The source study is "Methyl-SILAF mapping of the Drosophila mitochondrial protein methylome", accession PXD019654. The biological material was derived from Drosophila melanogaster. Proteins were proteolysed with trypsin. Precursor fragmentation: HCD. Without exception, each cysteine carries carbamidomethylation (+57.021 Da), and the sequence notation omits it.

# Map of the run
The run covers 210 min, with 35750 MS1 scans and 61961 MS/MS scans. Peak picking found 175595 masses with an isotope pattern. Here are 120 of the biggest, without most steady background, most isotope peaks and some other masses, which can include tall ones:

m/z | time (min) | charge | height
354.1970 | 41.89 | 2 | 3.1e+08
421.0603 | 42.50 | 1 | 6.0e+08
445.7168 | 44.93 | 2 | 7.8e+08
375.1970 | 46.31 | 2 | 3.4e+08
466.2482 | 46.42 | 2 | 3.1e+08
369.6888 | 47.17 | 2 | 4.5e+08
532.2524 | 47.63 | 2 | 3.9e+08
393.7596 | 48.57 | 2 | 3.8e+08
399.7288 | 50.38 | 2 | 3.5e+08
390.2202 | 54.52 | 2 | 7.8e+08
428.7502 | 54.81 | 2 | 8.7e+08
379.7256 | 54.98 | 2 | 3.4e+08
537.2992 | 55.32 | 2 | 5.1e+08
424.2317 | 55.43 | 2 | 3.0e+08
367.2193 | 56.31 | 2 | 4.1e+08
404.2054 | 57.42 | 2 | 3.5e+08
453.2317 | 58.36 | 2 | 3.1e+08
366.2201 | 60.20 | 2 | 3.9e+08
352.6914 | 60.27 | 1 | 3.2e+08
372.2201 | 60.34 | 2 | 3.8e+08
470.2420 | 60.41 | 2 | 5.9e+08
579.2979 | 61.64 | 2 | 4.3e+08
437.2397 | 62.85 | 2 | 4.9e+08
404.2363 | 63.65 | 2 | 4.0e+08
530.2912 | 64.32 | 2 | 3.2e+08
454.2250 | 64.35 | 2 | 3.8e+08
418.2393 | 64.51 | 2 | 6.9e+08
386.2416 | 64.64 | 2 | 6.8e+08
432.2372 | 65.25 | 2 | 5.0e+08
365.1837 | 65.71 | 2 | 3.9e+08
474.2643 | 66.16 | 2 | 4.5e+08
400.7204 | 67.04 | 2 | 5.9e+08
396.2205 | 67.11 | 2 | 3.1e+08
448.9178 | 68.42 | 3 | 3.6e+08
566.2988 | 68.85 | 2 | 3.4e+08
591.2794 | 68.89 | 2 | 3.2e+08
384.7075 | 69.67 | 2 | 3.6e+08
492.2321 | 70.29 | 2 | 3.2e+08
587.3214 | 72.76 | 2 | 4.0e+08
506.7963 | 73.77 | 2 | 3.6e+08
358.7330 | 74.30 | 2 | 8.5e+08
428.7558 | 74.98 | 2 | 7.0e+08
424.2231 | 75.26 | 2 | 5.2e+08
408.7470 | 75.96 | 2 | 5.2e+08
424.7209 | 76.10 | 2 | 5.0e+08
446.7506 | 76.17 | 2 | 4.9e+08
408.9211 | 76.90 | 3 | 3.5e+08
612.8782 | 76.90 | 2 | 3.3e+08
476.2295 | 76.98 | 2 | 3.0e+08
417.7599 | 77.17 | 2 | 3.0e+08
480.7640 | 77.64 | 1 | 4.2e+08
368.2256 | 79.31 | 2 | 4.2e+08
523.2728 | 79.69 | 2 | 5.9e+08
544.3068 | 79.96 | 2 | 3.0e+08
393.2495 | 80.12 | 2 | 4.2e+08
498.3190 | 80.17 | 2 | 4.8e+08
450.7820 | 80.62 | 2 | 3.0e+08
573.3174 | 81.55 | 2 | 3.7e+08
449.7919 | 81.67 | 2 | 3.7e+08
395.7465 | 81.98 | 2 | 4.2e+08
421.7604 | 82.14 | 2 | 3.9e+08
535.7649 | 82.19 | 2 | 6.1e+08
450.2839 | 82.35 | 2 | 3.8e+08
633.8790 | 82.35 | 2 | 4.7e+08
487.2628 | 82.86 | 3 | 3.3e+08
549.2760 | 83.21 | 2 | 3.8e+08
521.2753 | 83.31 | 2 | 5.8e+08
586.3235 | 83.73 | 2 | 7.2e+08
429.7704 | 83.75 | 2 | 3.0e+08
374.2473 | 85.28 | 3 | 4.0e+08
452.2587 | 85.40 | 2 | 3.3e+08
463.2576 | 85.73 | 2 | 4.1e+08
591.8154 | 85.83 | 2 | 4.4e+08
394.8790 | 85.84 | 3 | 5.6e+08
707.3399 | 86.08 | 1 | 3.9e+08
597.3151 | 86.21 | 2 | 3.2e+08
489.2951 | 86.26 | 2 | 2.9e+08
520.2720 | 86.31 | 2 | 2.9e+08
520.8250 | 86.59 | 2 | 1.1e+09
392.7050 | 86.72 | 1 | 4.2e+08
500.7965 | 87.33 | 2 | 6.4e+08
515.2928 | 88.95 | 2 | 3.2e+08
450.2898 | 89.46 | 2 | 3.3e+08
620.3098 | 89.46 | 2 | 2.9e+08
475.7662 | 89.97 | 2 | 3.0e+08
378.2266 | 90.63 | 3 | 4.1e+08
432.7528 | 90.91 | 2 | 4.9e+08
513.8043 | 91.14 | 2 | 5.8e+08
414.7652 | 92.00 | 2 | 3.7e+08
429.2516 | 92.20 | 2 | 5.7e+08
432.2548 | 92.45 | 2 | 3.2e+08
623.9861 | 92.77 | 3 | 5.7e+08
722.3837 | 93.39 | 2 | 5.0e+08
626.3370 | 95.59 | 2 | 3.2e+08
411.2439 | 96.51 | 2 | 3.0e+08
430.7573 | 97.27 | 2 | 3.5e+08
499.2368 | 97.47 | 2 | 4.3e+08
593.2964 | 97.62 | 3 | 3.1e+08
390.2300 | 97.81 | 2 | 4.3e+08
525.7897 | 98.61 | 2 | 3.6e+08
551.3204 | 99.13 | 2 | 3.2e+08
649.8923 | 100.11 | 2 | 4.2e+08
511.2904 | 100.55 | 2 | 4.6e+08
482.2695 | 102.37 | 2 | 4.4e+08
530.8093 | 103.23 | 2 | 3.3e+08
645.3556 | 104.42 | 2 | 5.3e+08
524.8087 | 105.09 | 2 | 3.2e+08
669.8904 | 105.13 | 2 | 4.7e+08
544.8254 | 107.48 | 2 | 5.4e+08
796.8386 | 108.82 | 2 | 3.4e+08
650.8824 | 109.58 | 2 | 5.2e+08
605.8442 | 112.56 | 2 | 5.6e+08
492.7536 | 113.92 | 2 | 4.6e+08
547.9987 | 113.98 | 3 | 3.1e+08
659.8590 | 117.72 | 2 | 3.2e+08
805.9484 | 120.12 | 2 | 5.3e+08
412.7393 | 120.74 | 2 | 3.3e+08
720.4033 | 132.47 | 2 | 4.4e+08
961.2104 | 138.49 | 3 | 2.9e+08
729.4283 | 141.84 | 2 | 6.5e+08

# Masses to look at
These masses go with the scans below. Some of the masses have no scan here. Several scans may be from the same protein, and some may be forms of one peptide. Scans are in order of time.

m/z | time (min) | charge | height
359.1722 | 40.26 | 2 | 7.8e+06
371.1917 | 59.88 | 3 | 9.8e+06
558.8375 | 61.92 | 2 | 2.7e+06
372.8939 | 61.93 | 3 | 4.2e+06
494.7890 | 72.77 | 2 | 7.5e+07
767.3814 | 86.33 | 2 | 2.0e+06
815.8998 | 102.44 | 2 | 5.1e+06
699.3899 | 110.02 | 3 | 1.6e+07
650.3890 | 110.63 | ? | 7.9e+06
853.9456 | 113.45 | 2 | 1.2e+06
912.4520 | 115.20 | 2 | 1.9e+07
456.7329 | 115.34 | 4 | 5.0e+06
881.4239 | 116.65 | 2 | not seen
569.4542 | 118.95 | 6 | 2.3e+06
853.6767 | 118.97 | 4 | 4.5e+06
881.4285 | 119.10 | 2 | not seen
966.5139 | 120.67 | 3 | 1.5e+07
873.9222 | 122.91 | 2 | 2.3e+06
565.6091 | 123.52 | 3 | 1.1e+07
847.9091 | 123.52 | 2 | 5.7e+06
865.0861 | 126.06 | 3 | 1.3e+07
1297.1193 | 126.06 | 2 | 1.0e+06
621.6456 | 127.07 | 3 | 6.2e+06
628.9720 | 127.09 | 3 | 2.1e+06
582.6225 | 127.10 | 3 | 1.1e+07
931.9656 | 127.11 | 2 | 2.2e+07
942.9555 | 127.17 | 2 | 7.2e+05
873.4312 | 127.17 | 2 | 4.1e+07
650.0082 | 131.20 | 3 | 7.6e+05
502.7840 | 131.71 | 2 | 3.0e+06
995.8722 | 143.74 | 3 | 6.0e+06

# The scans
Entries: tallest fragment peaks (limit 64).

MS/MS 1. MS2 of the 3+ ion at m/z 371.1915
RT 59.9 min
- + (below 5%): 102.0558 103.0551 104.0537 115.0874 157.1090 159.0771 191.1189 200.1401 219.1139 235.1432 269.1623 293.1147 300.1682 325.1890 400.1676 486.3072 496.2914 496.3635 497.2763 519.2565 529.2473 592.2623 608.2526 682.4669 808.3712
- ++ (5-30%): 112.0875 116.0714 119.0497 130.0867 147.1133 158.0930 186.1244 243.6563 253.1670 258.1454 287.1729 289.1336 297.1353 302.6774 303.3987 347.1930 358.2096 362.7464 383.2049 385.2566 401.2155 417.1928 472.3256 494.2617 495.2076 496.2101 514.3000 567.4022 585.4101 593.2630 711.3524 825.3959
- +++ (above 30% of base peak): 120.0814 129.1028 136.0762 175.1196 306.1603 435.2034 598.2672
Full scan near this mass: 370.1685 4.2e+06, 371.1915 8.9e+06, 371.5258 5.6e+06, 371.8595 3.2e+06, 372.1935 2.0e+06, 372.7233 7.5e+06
Assignment: TGKNIYEMR (0.99)
Protein: Protein NipSnap (Nipsnap, Q9VXK0)
Explained peaks: immonium Y 136.0762, y3 435.2034, y2 306.1603, y4 598.2672, y1 175.1196, y6 825.3959, b4 401.2155, b5 514.3000, y1-NH3 158.0930, internal-GK 186.1244, y3-H2O 417.1928, y5 711.3524, b4-H2O 383.2049, y2-NH3 289.1336, b3 287.1729, immonium R-NH3 112.0875, immonium M 104.0537, immonium E 102.0558, b5-NH3 497.2763, a5 486.3072, b3-H2O 269.1623, b5-H2O 496.2914, internal-GKN 300.1682, internal-YE 293.1147, y1-H2O 157.1090, y6-NH3 808.3712, b2 159.0771

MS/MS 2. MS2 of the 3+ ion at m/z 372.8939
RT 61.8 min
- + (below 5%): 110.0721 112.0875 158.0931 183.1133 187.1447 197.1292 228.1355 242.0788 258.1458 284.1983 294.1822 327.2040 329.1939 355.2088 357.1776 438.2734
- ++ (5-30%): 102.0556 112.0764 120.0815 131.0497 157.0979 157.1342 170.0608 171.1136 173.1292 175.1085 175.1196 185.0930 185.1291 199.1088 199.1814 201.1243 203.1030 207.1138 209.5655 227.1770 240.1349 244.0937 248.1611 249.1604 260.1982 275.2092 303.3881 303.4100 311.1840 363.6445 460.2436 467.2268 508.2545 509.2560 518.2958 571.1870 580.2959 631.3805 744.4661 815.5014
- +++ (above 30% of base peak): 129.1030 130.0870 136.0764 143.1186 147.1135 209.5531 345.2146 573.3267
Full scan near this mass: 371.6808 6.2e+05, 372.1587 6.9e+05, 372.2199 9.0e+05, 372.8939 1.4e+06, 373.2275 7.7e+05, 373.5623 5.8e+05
Assignment: TTVALINEKK (0.99)
Protein: Protein NipSnap (Nipsnap, Q9VXK0)
Explained peaks: y1 147.1135, y1-H2O 129.1030, y1-NH3 130.0870, y5 631.3805, y4 518.2958, y7 815.5014, a2 175.1085, y2 275.2092, y6 744.4661, b2 203.1030, b2-H2O 185.0930, immonium E 102.0556, internal-VAL 284.1983, internal-INE 357.1776

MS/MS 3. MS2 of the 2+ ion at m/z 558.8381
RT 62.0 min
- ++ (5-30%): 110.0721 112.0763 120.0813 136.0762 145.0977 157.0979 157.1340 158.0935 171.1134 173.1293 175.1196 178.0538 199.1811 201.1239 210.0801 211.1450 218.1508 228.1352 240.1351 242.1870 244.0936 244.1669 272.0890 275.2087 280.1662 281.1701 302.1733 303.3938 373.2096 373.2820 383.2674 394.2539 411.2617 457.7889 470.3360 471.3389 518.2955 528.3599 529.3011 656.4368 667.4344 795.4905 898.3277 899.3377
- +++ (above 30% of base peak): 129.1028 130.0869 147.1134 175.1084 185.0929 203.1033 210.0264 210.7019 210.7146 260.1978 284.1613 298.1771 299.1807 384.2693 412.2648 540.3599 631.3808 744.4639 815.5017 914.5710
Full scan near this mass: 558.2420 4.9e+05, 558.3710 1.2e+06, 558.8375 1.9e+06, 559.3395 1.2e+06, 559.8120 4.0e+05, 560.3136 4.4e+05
The same neutral mass as scan 2, at another charge and at about the same time. The peaks in common include scan 2's b2, y1, y2, y4, y5, y6 and y7.
Assignment: TTVALINEKK (0.99)
Protein: Protein NipSnap (Nipsnap, Q9VXK0)
Explained peaks: y7 815.5017, b2-H2O 185.0929, y8 914.5710, y1-H2O 129.1028, y1 147.1134, y1-NH3 130.0869, y6 744.4639, b2 203.1033, a2 175.1084, y5 631.3808, b3-H2O 284.1613, y4 518.2955, y2 275.2087, y8++ 457.7889, b4 373.2096, b3 302.1733

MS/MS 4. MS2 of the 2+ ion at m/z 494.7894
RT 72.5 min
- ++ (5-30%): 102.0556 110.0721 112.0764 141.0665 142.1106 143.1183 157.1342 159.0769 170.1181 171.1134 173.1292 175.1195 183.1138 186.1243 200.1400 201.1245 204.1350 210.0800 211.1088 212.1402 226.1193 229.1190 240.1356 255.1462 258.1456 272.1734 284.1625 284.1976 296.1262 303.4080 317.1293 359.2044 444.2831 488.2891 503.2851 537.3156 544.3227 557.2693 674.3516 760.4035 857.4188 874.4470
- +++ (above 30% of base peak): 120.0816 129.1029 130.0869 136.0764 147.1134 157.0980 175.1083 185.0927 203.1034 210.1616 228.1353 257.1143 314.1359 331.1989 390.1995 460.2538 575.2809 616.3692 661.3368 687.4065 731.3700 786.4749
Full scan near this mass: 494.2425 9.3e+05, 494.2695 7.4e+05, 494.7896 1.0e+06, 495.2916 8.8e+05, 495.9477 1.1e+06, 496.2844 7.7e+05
Compared with scan 2, this peptide measures about 128.10 Da lighter. Shared peaks include scan 2's b2 and y1. Shifted by that mass: scan 2's y4 to 390.1995 (y3 here), y5 to 503.2851 (y4 here), y6 to 616.3692 (y5 here), y7 to 687.4065 (y6 here).
Assignment: TTVALINEK (0.99)
Protein: Protein NipSnap (Nipsnap, Q9VXK0)
Explained peaks: y1-H2O 129.1029, y6 687.4065, y1-NH3 130.0869, a2 175.1083, y7 786.4749, y5 616.3692, b2 203.1034, b2-H2O 185.0927, y1 147.1134, y3 390.1995, y4 503.2851, b3-H2O 284.1625, immonium E 102.0556, internal-VAL 284.1976, y2-H2O 258.1456

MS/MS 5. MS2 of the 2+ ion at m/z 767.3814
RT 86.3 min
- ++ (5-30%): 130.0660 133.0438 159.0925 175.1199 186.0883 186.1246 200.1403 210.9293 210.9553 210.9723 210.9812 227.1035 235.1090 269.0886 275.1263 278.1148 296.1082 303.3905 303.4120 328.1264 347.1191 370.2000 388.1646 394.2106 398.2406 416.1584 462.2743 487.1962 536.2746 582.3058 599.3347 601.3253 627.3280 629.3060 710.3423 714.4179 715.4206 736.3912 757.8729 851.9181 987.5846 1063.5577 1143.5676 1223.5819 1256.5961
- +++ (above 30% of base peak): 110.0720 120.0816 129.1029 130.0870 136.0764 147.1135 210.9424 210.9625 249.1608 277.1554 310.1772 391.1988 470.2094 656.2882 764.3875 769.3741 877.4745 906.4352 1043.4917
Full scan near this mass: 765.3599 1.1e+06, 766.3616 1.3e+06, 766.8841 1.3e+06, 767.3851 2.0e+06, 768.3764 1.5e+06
Assignment: LYNVHHIWCYK at M+1 (0.99)
Protein: Protein NipSnap (Nipsnap, Q9VXK0)
Explained peaks: immonium Y 136.0764, y2 310.1772, a2 249.1608, b3 391.1988, y1-H2O 129.1029, y6 906.4352, y7 1043.4917, y4 656.2882, y1 147.1135, y3 470.2094, b2 277.1554, b6 764.3875, immonium H 110.0720, y5 769.3741, b7 877.4745, y1-NH3 130.0870, b5 627.3280, internal-YN 278.1148, y9 1256.5961, b8 1063.5577, a5 599.3347, internal-HH 275.1263, a6 736.3912, p-H2O++ 757.8729, y10++ 710.3423, internal-WC 347.1191, b9 1223.5819, immonium C(cam) 133.0438, immonium W 159.0925

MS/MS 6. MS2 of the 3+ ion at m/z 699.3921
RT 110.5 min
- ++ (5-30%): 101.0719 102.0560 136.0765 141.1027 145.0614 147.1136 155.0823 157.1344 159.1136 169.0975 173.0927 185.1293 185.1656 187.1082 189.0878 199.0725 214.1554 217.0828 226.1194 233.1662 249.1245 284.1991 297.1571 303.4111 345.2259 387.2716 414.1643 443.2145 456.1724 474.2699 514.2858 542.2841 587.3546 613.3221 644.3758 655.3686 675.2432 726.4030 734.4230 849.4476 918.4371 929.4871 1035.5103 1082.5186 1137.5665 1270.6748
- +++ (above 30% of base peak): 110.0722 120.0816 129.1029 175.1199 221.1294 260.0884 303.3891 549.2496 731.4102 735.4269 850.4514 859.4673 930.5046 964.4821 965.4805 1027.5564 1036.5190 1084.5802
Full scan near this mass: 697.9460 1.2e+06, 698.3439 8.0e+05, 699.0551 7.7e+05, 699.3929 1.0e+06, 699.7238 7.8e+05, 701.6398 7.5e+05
Assignment: unassigned

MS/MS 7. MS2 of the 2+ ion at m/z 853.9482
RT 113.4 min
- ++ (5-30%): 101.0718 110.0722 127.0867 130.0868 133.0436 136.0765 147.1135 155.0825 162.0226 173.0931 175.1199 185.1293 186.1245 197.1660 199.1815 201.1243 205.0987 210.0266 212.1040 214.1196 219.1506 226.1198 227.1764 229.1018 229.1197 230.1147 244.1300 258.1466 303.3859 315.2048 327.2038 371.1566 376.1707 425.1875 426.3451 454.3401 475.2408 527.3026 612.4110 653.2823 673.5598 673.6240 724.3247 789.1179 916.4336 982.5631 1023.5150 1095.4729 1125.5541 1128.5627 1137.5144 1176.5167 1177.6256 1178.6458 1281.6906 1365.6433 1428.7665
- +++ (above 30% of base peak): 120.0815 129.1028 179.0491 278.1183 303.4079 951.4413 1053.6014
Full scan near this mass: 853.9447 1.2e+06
Assignment: none found

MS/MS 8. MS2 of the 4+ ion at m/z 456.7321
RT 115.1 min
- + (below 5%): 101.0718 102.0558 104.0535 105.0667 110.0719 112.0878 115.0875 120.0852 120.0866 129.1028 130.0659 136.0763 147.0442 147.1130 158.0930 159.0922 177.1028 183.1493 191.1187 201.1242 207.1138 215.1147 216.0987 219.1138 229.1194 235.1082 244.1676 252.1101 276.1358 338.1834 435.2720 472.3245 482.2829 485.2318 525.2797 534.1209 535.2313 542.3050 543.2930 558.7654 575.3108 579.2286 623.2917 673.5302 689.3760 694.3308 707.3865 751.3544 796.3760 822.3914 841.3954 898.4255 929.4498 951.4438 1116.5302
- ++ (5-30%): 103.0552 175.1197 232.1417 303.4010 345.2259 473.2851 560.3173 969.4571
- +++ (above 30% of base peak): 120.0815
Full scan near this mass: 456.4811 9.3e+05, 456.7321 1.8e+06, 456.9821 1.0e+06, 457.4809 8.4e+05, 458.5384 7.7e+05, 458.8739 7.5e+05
Assignment: KHNNEAFAGFFSQIGR at M+1 (0.99)
Protein: Protein NipSnap (Nipsnap, Q9VXK0)
Explained peaks: immonium F 120.0815, y5 560.3173, y3 345.2259, y2 232.1417, b9 969.4571, y4 473.2851, y1 175.1197, b9++ 485.2318, internal-AF 219.1138, y6 707.3865, immonium Q 101.0718, b10 1116.5302, b6 694.3308, b7 841.3954, internal-AF-CO 191.1187, y1-NH3 158.0930, y2-NH3 215.1147, internal-SQ 216.0987, y5-NH3 543.2930, b10++ 558.7654, immonium H 110.0719, y6-H2O 689.3760, b9-H2O 951.4438, immonium E 102.0558, internal-FS 235.1082, internal-FS-CO 207.1138, internal-FAG 276.1358, y5-H2O 542.3050, b5 623.2917, immonium R-NH3 112.0878, internal-HN 252.1101

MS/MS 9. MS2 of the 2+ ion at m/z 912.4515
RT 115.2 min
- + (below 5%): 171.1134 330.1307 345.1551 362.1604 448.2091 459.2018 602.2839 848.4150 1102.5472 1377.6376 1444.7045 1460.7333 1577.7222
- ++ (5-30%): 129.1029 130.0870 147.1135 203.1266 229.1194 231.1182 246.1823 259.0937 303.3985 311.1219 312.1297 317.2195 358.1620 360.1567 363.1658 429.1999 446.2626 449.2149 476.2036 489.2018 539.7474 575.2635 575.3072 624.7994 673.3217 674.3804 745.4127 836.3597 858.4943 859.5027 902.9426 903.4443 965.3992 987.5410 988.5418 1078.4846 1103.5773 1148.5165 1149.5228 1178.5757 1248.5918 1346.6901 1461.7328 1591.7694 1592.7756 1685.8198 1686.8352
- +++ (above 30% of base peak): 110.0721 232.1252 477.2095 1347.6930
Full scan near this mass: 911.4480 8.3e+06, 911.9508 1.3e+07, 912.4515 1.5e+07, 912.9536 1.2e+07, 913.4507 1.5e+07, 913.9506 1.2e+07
Assignment: unassigned

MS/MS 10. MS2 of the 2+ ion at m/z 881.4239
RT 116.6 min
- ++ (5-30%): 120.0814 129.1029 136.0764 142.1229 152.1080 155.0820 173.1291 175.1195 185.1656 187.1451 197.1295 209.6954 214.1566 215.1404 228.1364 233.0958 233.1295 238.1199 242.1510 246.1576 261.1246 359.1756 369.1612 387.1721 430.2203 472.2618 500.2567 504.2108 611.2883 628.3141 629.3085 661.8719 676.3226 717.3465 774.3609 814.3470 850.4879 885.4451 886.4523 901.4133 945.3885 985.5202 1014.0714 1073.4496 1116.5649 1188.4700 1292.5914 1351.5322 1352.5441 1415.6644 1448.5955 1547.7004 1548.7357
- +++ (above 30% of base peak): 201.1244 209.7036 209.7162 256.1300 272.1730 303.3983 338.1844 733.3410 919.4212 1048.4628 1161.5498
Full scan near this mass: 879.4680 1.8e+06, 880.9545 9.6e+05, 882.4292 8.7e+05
Assignment: LTPGTMIEWGNNW(ox)AR (0.70)
Protein: Protein NipSnap (Nipsnap, Q9VXK0), if the peptide is right
Explained peaks: y7 919.4212, y8 1048.4628, y6 733.3410, y9 1161.5498, internal-TPG 256.1300, y1 175.1195, internal-PGTM 387.1721, y10 1292.5914, y13++ 774.3609, a2 187.1451, y3-H2O 430.2203, b2-H2O 197.1295, y13 1547.7004, y5 676.3226, internal-PGTMI 500.2567, y2 246.1576, b2 215.1404, internal-TPG-H2O 238.1199

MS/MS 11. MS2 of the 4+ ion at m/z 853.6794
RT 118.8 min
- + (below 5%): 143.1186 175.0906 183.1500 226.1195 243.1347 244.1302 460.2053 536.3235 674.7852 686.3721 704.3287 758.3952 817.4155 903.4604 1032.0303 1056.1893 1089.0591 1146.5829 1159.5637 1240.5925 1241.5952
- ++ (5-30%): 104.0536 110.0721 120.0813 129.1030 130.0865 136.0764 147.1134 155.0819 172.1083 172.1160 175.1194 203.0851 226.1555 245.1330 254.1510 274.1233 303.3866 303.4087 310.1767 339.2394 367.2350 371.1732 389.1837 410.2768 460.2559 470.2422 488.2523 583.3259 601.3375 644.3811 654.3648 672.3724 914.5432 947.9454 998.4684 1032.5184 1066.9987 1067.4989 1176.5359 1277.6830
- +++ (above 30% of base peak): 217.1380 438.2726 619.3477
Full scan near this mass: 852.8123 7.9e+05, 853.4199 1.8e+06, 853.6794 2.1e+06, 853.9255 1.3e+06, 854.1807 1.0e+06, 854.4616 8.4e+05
Assignment: MLSDKEIIYALHTHNVRPDSMGSYLNNYK at M+2 (0.90)
Protein: Protein NipSnap (Nipsnap, Q9VXK0)
Explained peaks: a2 217.1380, y1-H2O 129.1030, immonium Y 136.0764, b2 245.1330, y1 147.1134, immonium H 110.0721, y17++ 998.4684, y18++ iso1 1067.4989, immonium M 104.0536, y16++ 947.9454, y2 310.1767, b11 1277.6830, y1-NH3 130.0865, y10 1176.5359, y18++ 1066.9987, b6 704.3287, internal-SDKE 460.2053, b13++ 758.3952, b7 817.4155, y21++ 1240.5925, b10-H2O 1146.5829

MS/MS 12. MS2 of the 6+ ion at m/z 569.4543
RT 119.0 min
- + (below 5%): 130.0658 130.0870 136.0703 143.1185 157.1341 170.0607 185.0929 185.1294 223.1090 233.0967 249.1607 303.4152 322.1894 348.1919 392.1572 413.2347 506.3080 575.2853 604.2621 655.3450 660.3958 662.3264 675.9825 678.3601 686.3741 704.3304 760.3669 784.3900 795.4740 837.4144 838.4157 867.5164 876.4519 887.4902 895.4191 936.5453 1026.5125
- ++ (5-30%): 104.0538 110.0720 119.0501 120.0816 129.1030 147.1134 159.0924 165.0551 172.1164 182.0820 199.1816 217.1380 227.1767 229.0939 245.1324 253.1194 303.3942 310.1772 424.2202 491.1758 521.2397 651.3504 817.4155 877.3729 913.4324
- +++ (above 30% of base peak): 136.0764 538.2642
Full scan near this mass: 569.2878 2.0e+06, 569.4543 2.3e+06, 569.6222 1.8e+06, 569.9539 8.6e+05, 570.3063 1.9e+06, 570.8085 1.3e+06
Assignment: MLSDKEIIYALHTHNVRPDSMGSYLNNYK at M+2 (0.85)
Protein: Protein NipSnap (Nipsnap, Q9VXK0)
Explained peaks: immonium Y 136.0764, y4 538.2642, a2 217.1380, y5 651.3504, internal-II-CO 199.1816, y1-H2O 129.1030, immonium M 104.0538, y2 310.1772, internal-II 227.1767, y4-NH3 521.2397, y1 147.1134, internal-NN 229.0939, y3 424.2202, b2 245.1324, immonium H 110.0720, b7 817.4155, internal-AL 185.1294, internal-AL-CO 157.1341, internal-NNY 392.1572, b6 704.3304, y1-NH3 130.0870, internal-ALH 322.1894, b5 575.2853, internal-IYA 348.1919

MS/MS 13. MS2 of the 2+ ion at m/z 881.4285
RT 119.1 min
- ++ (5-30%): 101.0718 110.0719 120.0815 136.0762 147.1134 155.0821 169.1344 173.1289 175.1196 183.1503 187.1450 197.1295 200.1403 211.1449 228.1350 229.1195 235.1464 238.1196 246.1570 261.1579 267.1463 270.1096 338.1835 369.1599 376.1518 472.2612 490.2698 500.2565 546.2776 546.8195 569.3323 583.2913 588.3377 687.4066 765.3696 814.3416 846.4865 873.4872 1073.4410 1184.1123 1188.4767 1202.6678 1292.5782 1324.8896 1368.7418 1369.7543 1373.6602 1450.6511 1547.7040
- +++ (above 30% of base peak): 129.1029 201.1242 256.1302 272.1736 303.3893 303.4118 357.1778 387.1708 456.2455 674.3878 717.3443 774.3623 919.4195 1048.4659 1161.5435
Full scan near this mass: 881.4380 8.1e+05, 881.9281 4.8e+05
Assignment: LTPGTMIEW(ox)GNNWAR (0.90)
Protein: Protein NipSnap (Nipsnap, Q9VXK0)
Explained peaks: y8 1048.4659, y9 1161.5435, y13++ 774.3623, y6 717.3443, internal-TPG 256.1302, y7 919.4195, internal-TPGT 357.1778, internal-PGTM 387.1708, y10 1292.5782, y1 175.1196, y13 1547.7040, internal-PGTMI 500.2565, internal-TPG-H2O 238.1196, y12 1450.6511, b2-H2O 197.1295, a2 187.1450, y2 246.1570, y4 546.2776, b6-H2O 583.2913

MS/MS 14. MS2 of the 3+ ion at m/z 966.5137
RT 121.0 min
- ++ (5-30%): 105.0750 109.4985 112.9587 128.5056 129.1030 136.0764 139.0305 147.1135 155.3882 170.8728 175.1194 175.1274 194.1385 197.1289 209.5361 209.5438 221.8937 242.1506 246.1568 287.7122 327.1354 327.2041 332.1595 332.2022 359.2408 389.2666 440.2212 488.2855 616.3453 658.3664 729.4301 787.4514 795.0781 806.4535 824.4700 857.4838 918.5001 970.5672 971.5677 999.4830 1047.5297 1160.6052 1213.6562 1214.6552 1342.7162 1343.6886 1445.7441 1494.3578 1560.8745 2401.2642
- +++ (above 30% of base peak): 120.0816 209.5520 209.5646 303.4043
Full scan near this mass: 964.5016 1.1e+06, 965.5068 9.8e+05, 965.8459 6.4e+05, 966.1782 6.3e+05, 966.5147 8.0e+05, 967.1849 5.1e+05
Assignment: unidentified

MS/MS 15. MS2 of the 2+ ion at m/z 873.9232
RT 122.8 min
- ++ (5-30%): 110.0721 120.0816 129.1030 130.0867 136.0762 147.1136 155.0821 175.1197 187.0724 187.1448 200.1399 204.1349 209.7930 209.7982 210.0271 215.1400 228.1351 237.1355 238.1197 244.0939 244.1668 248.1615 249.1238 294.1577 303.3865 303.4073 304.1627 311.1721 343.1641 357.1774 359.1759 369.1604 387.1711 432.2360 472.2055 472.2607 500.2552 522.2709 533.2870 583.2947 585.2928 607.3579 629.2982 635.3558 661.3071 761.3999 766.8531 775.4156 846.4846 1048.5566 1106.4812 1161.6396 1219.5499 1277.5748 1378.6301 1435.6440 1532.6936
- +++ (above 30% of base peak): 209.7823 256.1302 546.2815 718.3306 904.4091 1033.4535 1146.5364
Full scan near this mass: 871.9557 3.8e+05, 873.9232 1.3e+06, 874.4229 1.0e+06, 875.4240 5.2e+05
Compared with scan 13, this peptide measures about 15.01 Da lighter. Recurring here: that scan's y1 and y4. Moved by the same mass: scan 13's y7 to 904.4091, y8 to 1033.4535, y9 to 1146.5364, y10 to 1277.5748, y12 to 1435.6440.
Assignment: LTPGTMIEWGN(deam)NWAR (0.95); alternatively LTPGTMIEWGNN(deam)WAR (0.05)
Protein: Protein NipSnap (Nipsnap, Q9VXK0)
Explained peaks under the best match: y8 1033.4535, y7 904.4091, y6 718.3306, y4 546.2815, y9 1146.5364, internal-TPG 256.1302, internal-PGTM 387.1711, y13++ 766.8531, y10 1277.5748, y1 175.1197, internal-PGTMI 500.2552, y5 661.3071, internal-PGTMIE 629.2982, y13 1532.6936, y12 1435.6440, internal-TPG-H2O 238.1197, internal-TPGT 357.1774, a2 187.1448, b6-H2O 583.2947, y11 1378.6301, b2 215.1400, y3 432.2360

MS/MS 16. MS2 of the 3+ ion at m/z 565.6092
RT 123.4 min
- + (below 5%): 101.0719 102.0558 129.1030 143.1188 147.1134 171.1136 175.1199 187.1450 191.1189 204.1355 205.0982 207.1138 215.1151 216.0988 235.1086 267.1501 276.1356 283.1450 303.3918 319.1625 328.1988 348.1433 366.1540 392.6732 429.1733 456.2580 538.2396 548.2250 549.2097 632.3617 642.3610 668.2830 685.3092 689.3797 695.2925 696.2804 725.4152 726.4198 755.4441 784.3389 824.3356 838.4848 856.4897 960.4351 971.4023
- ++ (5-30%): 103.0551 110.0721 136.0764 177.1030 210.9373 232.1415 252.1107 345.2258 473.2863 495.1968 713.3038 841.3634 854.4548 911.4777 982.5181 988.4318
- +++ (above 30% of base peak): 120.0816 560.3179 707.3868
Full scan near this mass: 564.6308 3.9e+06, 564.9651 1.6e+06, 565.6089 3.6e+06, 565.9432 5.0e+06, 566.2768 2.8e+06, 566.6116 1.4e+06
Assignment: HNNEAFAGFFSQIGR (0.99)
Protein: Protein NipSnap (Nipsnap, Q9VXK0)
Explained peaks: immonium F 120.0816, y5 560.3179, y6 707.3868, b8 841.3634, b6 713.3038, y8 911.4777, b4 495.1968, y3 345.2258, y4 473.2863, y2 232.1415, immonium H 110.0721, b9 988.4318, y7 854.4548, b2 252.1107, internal-GF-CO 177.1030, y9 982.5181, y1 175.1199, a6 685.3092, internal-SQ 216.0988, b8-NH3 824.3356, b7 784.3389, immonium Q 101.0719, a9 960.4351, y6-H2O 689.3797, b6-NH3 696.2804, internal-FAG 276.1356, b3 366.1540, internal-IG-CO 143.1188, internal-FS 235.1086, y4-NH3 456.2580, internal-GF 205.0982, b6-H2O 695.2925, y3-NH3 328.1988, internal-FS-CO 207.1138, b5-NH3 549.2097, b3-H2O 348.1433, internal-IG 171.1136, y2-NH3 215.1151, b5-H2O 548.2250, internal-NNEA 429.1733, b7++ 392.6732, immonium E 102.0558, b9-NH3 971.4023

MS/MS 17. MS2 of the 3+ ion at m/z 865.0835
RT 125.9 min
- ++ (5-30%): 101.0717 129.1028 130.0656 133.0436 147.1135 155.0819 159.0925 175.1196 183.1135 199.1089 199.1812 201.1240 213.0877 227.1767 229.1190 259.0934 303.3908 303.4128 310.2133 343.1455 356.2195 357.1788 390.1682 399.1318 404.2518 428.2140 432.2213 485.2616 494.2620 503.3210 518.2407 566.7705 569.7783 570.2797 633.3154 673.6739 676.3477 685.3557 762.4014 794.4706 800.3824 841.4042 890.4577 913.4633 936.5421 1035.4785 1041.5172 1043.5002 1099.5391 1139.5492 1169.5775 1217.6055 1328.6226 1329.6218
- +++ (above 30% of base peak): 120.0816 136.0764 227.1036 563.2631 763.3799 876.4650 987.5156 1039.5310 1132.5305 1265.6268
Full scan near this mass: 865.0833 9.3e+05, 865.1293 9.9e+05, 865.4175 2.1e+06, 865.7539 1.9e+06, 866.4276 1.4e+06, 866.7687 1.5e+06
Assignment: IDQAKEDLWNDPEYLSLMQER (0.99)
Protein: Protein NipSnap (Nipsnap, Q9VXK0)
Explained peaks: y6 763.3799, immonium Y 136.0764, y7 876.4650, y10 1265.6268, y8 1039.5310, internal-PE 227.1036, y4 563.2631, immonium W 159.0925, y5 676.3477, b8 913.4633, internal-PE-CO 199.1089, y1 175.1196, internal-PEY 390.1682, b11 iso1 1329.6218, b11 1328.6226, y3 432.2213, b7 800.3824, internal-DP 213.0877, immonium Q 101.0717, b2 229.1190, b3 357.1788, a2 201.1240, y10++ 633.3154, b4 428.2140, b6 685.3557, b9 1099.5391

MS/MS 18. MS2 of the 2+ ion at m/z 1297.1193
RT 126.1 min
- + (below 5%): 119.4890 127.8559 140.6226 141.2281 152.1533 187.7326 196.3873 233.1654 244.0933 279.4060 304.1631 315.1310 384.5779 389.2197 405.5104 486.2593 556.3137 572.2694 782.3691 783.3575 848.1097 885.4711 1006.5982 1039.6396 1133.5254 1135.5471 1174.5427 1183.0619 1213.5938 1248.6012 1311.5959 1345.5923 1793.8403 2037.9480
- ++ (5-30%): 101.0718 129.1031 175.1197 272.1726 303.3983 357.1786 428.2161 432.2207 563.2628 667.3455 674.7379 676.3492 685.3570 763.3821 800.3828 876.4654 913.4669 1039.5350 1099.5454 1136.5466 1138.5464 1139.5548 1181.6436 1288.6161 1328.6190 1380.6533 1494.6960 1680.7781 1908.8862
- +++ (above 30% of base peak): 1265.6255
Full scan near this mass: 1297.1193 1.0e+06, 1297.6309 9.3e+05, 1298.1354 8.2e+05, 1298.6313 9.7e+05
The same neutral mass as scan 17, at another charge and at about the same time. The peaks in common include scan 17's y1, y3, y4, y5, y6, y7, y8 and y10.
Assignment: IDQAKEDLWNDPEYLSLMQER (0.99)
Protein: Protein NipSnap (Nipsnap, Q9VXK0)
Explained peaks: y10 1265.6255, b11 1328.6190, y12 1494.6960, y13 1680.7781, b7 800.3828, y6 763.3821, y11 1380.6533, y1 175.1197, b3 357.1786, y8 1039.5350, b8 913.4669, immonium Q 101.0718, y7 876.4654, b4 428.2161, b9 1099.5454, b6 685.3570, y4 563.2628, y5 676.3492, b6-H2O 667.3455, y3 432.2207, y15 1908.8862, b19-H2O++ 1136.5466, p-NH3++ 1288.6161, internal-KEDL 486.2593, y19-NH3++ 1174.5427, b5 556.3137, b10 1213.5938, b11-NH3 1311.5959, internal-DQA 315.1310, y10-NH3 1248.6012, a8 885.4711, y16 2037.9480, b7-H2O 782.3691, y19++ 1183.0619, internal-DQ 244.0933, b7-NH3 783.3575, y2 304.1631

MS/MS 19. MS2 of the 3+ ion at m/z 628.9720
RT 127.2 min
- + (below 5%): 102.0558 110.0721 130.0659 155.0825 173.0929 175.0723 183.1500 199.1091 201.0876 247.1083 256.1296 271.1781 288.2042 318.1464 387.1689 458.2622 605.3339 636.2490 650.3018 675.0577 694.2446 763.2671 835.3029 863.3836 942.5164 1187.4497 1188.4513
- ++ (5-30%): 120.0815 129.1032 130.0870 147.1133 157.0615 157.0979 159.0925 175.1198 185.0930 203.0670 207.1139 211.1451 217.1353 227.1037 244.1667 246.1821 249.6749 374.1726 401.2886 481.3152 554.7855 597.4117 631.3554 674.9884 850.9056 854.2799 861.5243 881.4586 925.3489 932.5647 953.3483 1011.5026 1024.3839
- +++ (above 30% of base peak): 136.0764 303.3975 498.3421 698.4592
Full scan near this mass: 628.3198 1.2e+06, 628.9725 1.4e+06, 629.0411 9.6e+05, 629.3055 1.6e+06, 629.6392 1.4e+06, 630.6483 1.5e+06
Assignment: SPGWDECVAYTVPLIR and a sodium ion in place of a proton (+21.982 Da), position not fixed by the fragments (0.90)
Protein: Protein NipSnap (Nipsnap, Q9VXK0)
Explained peaks: y4 498.3421, immonium Y 136.0764, y6 698.4592, y7 861.5243, y1 175.1198, y5 597.4117, b9 1024.3839, a2 157.0979, y14++ 850.9056, b7 854.2799, y8 932.5647, y3 401.2886, b8 953.3483, immonium W 159.0925, internal-PL 211.1451, y4-NH3 481.3152, a8 925.3489, y4++ 249.6749, b2 185.0930, b6 694.2446, internal-PG 155.0825, internal-PL-CO 183.1500, y2-NH3 271.1781, b10 iso1 1188.4513, b10 1187.4497, y2 288.2042

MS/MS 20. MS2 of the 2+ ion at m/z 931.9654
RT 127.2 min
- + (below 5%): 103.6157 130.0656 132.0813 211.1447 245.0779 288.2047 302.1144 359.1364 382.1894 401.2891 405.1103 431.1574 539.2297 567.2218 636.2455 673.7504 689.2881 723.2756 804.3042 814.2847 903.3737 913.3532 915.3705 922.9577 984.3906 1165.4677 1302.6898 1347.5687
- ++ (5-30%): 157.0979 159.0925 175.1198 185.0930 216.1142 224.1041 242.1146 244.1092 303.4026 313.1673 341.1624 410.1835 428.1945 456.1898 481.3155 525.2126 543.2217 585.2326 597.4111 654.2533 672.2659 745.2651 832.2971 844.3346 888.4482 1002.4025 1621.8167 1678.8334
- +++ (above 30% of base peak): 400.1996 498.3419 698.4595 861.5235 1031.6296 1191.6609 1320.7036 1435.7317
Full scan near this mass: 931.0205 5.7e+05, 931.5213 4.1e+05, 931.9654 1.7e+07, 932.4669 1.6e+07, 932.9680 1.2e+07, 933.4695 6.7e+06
Compared with scan 19, the neutral mass is about 21.98 Da lighter. Shared peaks include scan 19's b2, y1, y2, y3, y4, y5, y6 and y7. Shifted by that mass: scan 19's b6 to 672.2659, b7 to 832.2971, b9 to 1002.4025, b10 to 1165.4677.
Assignment: SPGWDECVAYTVPLIR (0.99)
Protein: Protein NipSnap (Nipsnap, Q9VXK0)
Explained peaks: y4 498.3419, y12 1435.7317, y7 861.5235, y10 1191.6609, y6 698.4595, y9 1031.6296, y11 1320.7036, a4 400.1996, b3 242.1146, internal-PGWD 456.1898, a2 157.0979, y5 597.4111, y1 175.1198, b5 543.2217, immonium W 159.0925, b2 185.0930, b4 428.1945, y14 1678.8334, y4-NH3 481.3155, internal-PGW 341.1624, internal-PGWDE 585.2326, b6-H2O 654.2533, b6 672.2659, y15++ 888.4482, b7 832.2971, internal-GW-CO 216.1142, b3-H2O 224.1041, b4-H2O 410.1835, b9 1002.4025, internal-GW 244.1092, b5-H2O 525.2126, internal-PGWDEC 745.2651, y13 1621.8167, b9-H2O 984.3906, internal-GWD 359.1364, y2 288.2047, internal-DEC 405.1103, b8-H2O 913.3532, b10 1165.4677, b12-H2O 1347.5687, y11-H2O 1302.6898, internal-DE 245.0779, b7-H2O 814.2847, internal-WD 302.1144, y3 401.2891, a7 804.3042, p-H2O++ 922.9577, internal-PL 211.1447, internal-WDE 431.1574

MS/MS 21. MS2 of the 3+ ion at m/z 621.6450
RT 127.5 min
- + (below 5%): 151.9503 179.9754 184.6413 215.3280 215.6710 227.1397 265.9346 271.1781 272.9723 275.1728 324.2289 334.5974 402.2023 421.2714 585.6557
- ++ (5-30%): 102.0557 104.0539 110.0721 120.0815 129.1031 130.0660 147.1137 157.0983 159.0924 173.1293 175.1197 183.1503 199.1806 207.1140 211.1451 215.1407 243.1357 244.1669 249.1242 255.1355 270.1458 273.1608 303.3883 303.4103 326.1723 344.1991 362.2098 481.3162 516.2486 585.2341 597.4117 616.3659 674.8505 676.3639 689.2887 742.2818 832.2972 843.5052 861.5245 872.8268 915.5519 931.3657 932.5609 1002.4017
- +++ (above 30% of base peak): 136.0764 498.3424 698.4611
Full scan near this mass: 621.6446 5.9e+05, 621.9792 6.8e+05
Same neutral mass as scan 20, in a different charge state and at about the same time. Recurring here: that scan's b7, b9, y1, y4, y5, y6 and y7.
Assignment: SPGWDECVAYTVPLIR (0.90)
Protein: Protein NipSnap (Nipsnap, Q9VXK0)
Explained peaks: y4 498.3424, immonium Y 136.0764, y6 698.4611, y7 861.5245, y1 175.1197, y8 932.5609, y5 597.4117, b7 832.2972, internal-PL 211.1451, b9 1002.4017, a2 157.0983, internal-PL-CO 183.1503, b8 931.3657, internal-PGWDE 585.2341, immonium W 159.0924, immonium E 102.0557, y4-NH3 481.3162, y7-H2O 843.5052, internal-PLI 324.2289, y2-NH3 271.1781

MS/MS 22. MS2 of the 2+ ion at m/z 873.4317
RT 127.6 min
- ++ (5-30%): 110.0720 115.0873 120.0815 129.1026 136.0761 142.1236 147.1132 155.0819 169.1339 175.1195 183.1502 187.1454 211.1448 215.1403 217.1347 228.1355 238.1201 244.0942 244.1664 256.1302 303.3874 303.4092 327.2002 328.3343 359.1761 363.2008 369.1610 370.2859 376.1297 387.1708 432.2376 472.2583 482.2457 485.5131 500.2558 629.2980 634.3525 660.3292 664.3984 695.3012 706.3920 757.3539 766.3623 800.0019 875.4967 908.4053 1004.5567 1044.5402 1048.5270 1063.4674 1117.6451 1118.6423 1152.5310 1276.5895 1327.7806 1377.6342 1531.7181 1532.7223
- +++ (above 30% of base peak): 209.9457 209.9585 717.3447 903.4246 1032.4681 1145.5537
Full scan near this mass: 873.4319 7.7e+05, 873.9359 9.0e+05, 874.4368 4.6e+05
Relative to scan 15, the neutral mass is about 0.98 Da lighter. Recurring here: scan 15's b2, y1 and y3. Moved by the same mass: scan 15's y5 to 660.3292, y6 to 717.3447, y7 to 903.4246, y8 to 1032.4681, y9 to 1145.5537.
Assignment: LTPGTMIEWGNNWAR (0.99)
Protein: Protein NipSnap (Nipsnap, Q9VXK0)
Explained peaks: y8 1032.4681, y9 1145.5537, y7 903.4246, y6 717.3447, internal-TPG 256.1302, internal-PGTM 387.1708, y13++ 766.3623, y1 175.1195, y10 1276.5895, internal-TPG-H2O 238.1201, internal-PGTMIE 629.2980, y13-H2O++ 757.3539, internal-PGTMI 500.2558, b2 215.1403, y13 iso1 1532.7223, y13 1531.7181, y11 1377.6342, y5 660.3292, a2 187.1454, y3 432.2376

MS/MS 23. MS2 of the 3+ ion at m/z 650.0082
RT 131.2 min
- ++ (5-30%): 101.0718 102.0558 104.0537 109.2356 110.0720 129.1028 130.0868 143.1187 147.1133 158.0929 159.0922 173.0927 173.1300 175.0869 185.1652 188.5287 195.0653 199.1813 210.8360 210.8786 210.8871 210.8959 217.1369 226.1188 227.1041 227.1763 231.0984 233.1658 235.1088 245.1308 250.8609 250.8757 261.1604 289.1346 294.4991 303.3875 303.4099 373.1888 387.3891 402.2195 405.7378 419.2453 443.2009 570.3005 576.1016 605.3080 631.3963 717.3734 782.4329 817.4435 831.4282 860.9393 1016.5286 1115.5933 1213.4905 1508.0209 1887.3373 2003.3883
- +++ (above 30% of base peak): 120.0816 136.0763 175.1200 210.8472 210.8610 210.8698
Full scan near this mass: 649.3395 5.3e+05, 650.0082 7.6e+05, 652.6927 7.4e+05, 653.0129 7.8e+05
Assignment: no confident match

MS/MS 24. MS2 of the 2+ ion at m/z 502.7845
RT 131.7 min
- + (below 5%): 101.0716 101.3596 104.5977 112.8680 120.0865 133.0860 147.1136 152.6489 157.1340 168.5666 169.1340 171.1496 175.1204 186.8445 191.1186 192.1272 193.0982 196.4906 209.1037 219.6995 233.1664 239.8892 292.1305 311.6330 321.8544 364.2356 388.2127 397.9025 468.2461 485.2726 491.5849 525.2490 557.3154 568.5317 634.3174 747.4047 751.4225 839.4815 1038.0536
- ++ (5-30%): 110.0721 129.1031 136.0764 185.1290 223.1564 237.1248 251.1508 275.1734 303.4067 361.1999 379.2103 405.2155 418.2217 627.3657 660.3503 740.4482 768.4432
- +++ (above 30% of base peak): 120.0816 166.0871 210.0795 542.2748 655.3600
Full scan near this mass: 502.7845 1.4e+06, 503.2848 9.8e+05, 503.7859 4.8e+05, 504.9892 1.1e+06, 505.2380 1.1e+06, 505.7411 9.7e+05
Assignment: HLQYLLAF (0.99)
Protein: Protein NipSnap (Nipsnap, Q9VXK0)
Explained peaks: immonium F 120.0816, y1 166.0871, b5 655.3600, b4 542.2748, immonium H 110.0721, y2 237.1248, b6 768.4432, b2 251.1508, b3-H2O 361.1999, immonium Y 136.0764, b3 379.2103, a2 223.1564, a5 627.3657, a6 740.4482, internal-LQY 405.2155, internal-LA 185.1290, internal-LA-CO 157.1340, immonium Q 101.0716, b7 839.4815, internal-QY 292.1305, b4-NH3 525.2490, b6-NH3 751.4225

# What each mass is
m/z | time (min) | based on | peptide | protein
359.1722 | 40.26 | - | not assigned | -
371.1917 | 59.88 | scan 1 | TGKNIYEMR | Nipsnap
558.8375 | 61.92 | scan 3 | TTVALINEKK | Nipsnap
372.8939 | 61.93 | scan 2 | TTVALINEKK | Nipsnap
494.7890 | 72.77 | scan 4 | TTVALINEK | Nipsnap
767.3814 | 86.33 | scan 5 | LYNVHHIWCYK at M+1 | Nipsnap
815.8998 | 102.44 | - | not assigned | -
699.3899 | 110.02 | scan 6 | not assigned | -
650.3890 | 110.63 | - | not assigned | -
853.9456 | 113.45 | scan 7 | not assigned | -
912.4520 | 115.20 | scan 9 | not assigned | -
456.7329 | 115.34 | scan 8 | KHNNEAFAGFFSQIGR at M+1 | Nipsnap
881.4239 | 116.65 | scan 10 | LTPGTMIEWGNNW(ox)AR (uncertain) | Nipsnap, if the peptide is right
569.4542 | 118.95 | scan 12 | MLSDKEIIYALHTHNVRPDSMGSYLNNYK at M+2 | Nipsnap
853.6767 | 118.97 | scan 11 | MLSDKEIIYALHTHNVRPDSMGSYLNNYK at M+2 | Nipsnap
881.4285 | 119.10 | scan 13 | LTPGTMIEW(ox)GNNWAR | Nipsnap
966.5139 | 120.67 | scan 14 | not assigned | -
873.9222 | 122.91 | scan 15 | LTPGTMIEWGN(deam)NWAR (site uncertain) | Nipsnap
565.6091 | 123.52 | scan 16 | HNNEAFAGFFSQIGR | Nipsnap
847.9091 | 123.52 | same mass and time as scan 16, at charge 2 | HNNEAFAGFFSQIGR | Nipsnap
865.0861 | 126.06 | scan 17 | IDQAKEDLWNDPEYLSLMQER | Nipsnap
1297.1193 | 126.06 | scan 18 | IDQAKEDLWNDPEYLSLMQER | Nipsnap
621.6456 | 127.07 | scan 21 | SPGWDECVAYTVPLIR | Nipsnap
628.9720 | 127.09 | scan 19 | SPGWDECVAYTVPLIR and a sodium ion in place of a proton (+21.982 Da), position not fixed by the fragments | Nipsnap
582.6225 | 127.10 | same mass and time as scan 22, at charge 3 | LTPGTMIEWGNNWAR | Nipsnap
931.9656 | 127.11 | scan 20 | SPGWDECVAYTVPLIR | Nipsnap
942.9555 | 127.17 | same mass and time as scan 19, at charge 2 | SPGWDECVAYTVPLIR plus a sodium ion in place of a proton (+21.982 Da), site not determined | Nipsnap
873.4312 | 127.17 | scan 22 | LTPGTMIEWGNNWAR | Nipsnap
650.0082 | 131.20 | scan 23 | not assigned | -
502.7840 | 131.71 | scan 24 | HLQYLLAF | Nipsnap
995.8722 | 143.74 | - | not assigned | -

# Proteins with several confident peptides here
- Scans 1, 2, 3, 4, 5, 8, 11, 12, 13, 15, 16, 17, 18, 19, 20, 21, 22 and 24: 11 peptides of Protein NipSnap (Nipsnap, Q9VXK0). These scans cover residues 52-90, 124-144, 152-159, 169-177, 181-195, 201-227 and 242-257 of its 273 residues. Scan 10 may belong here too.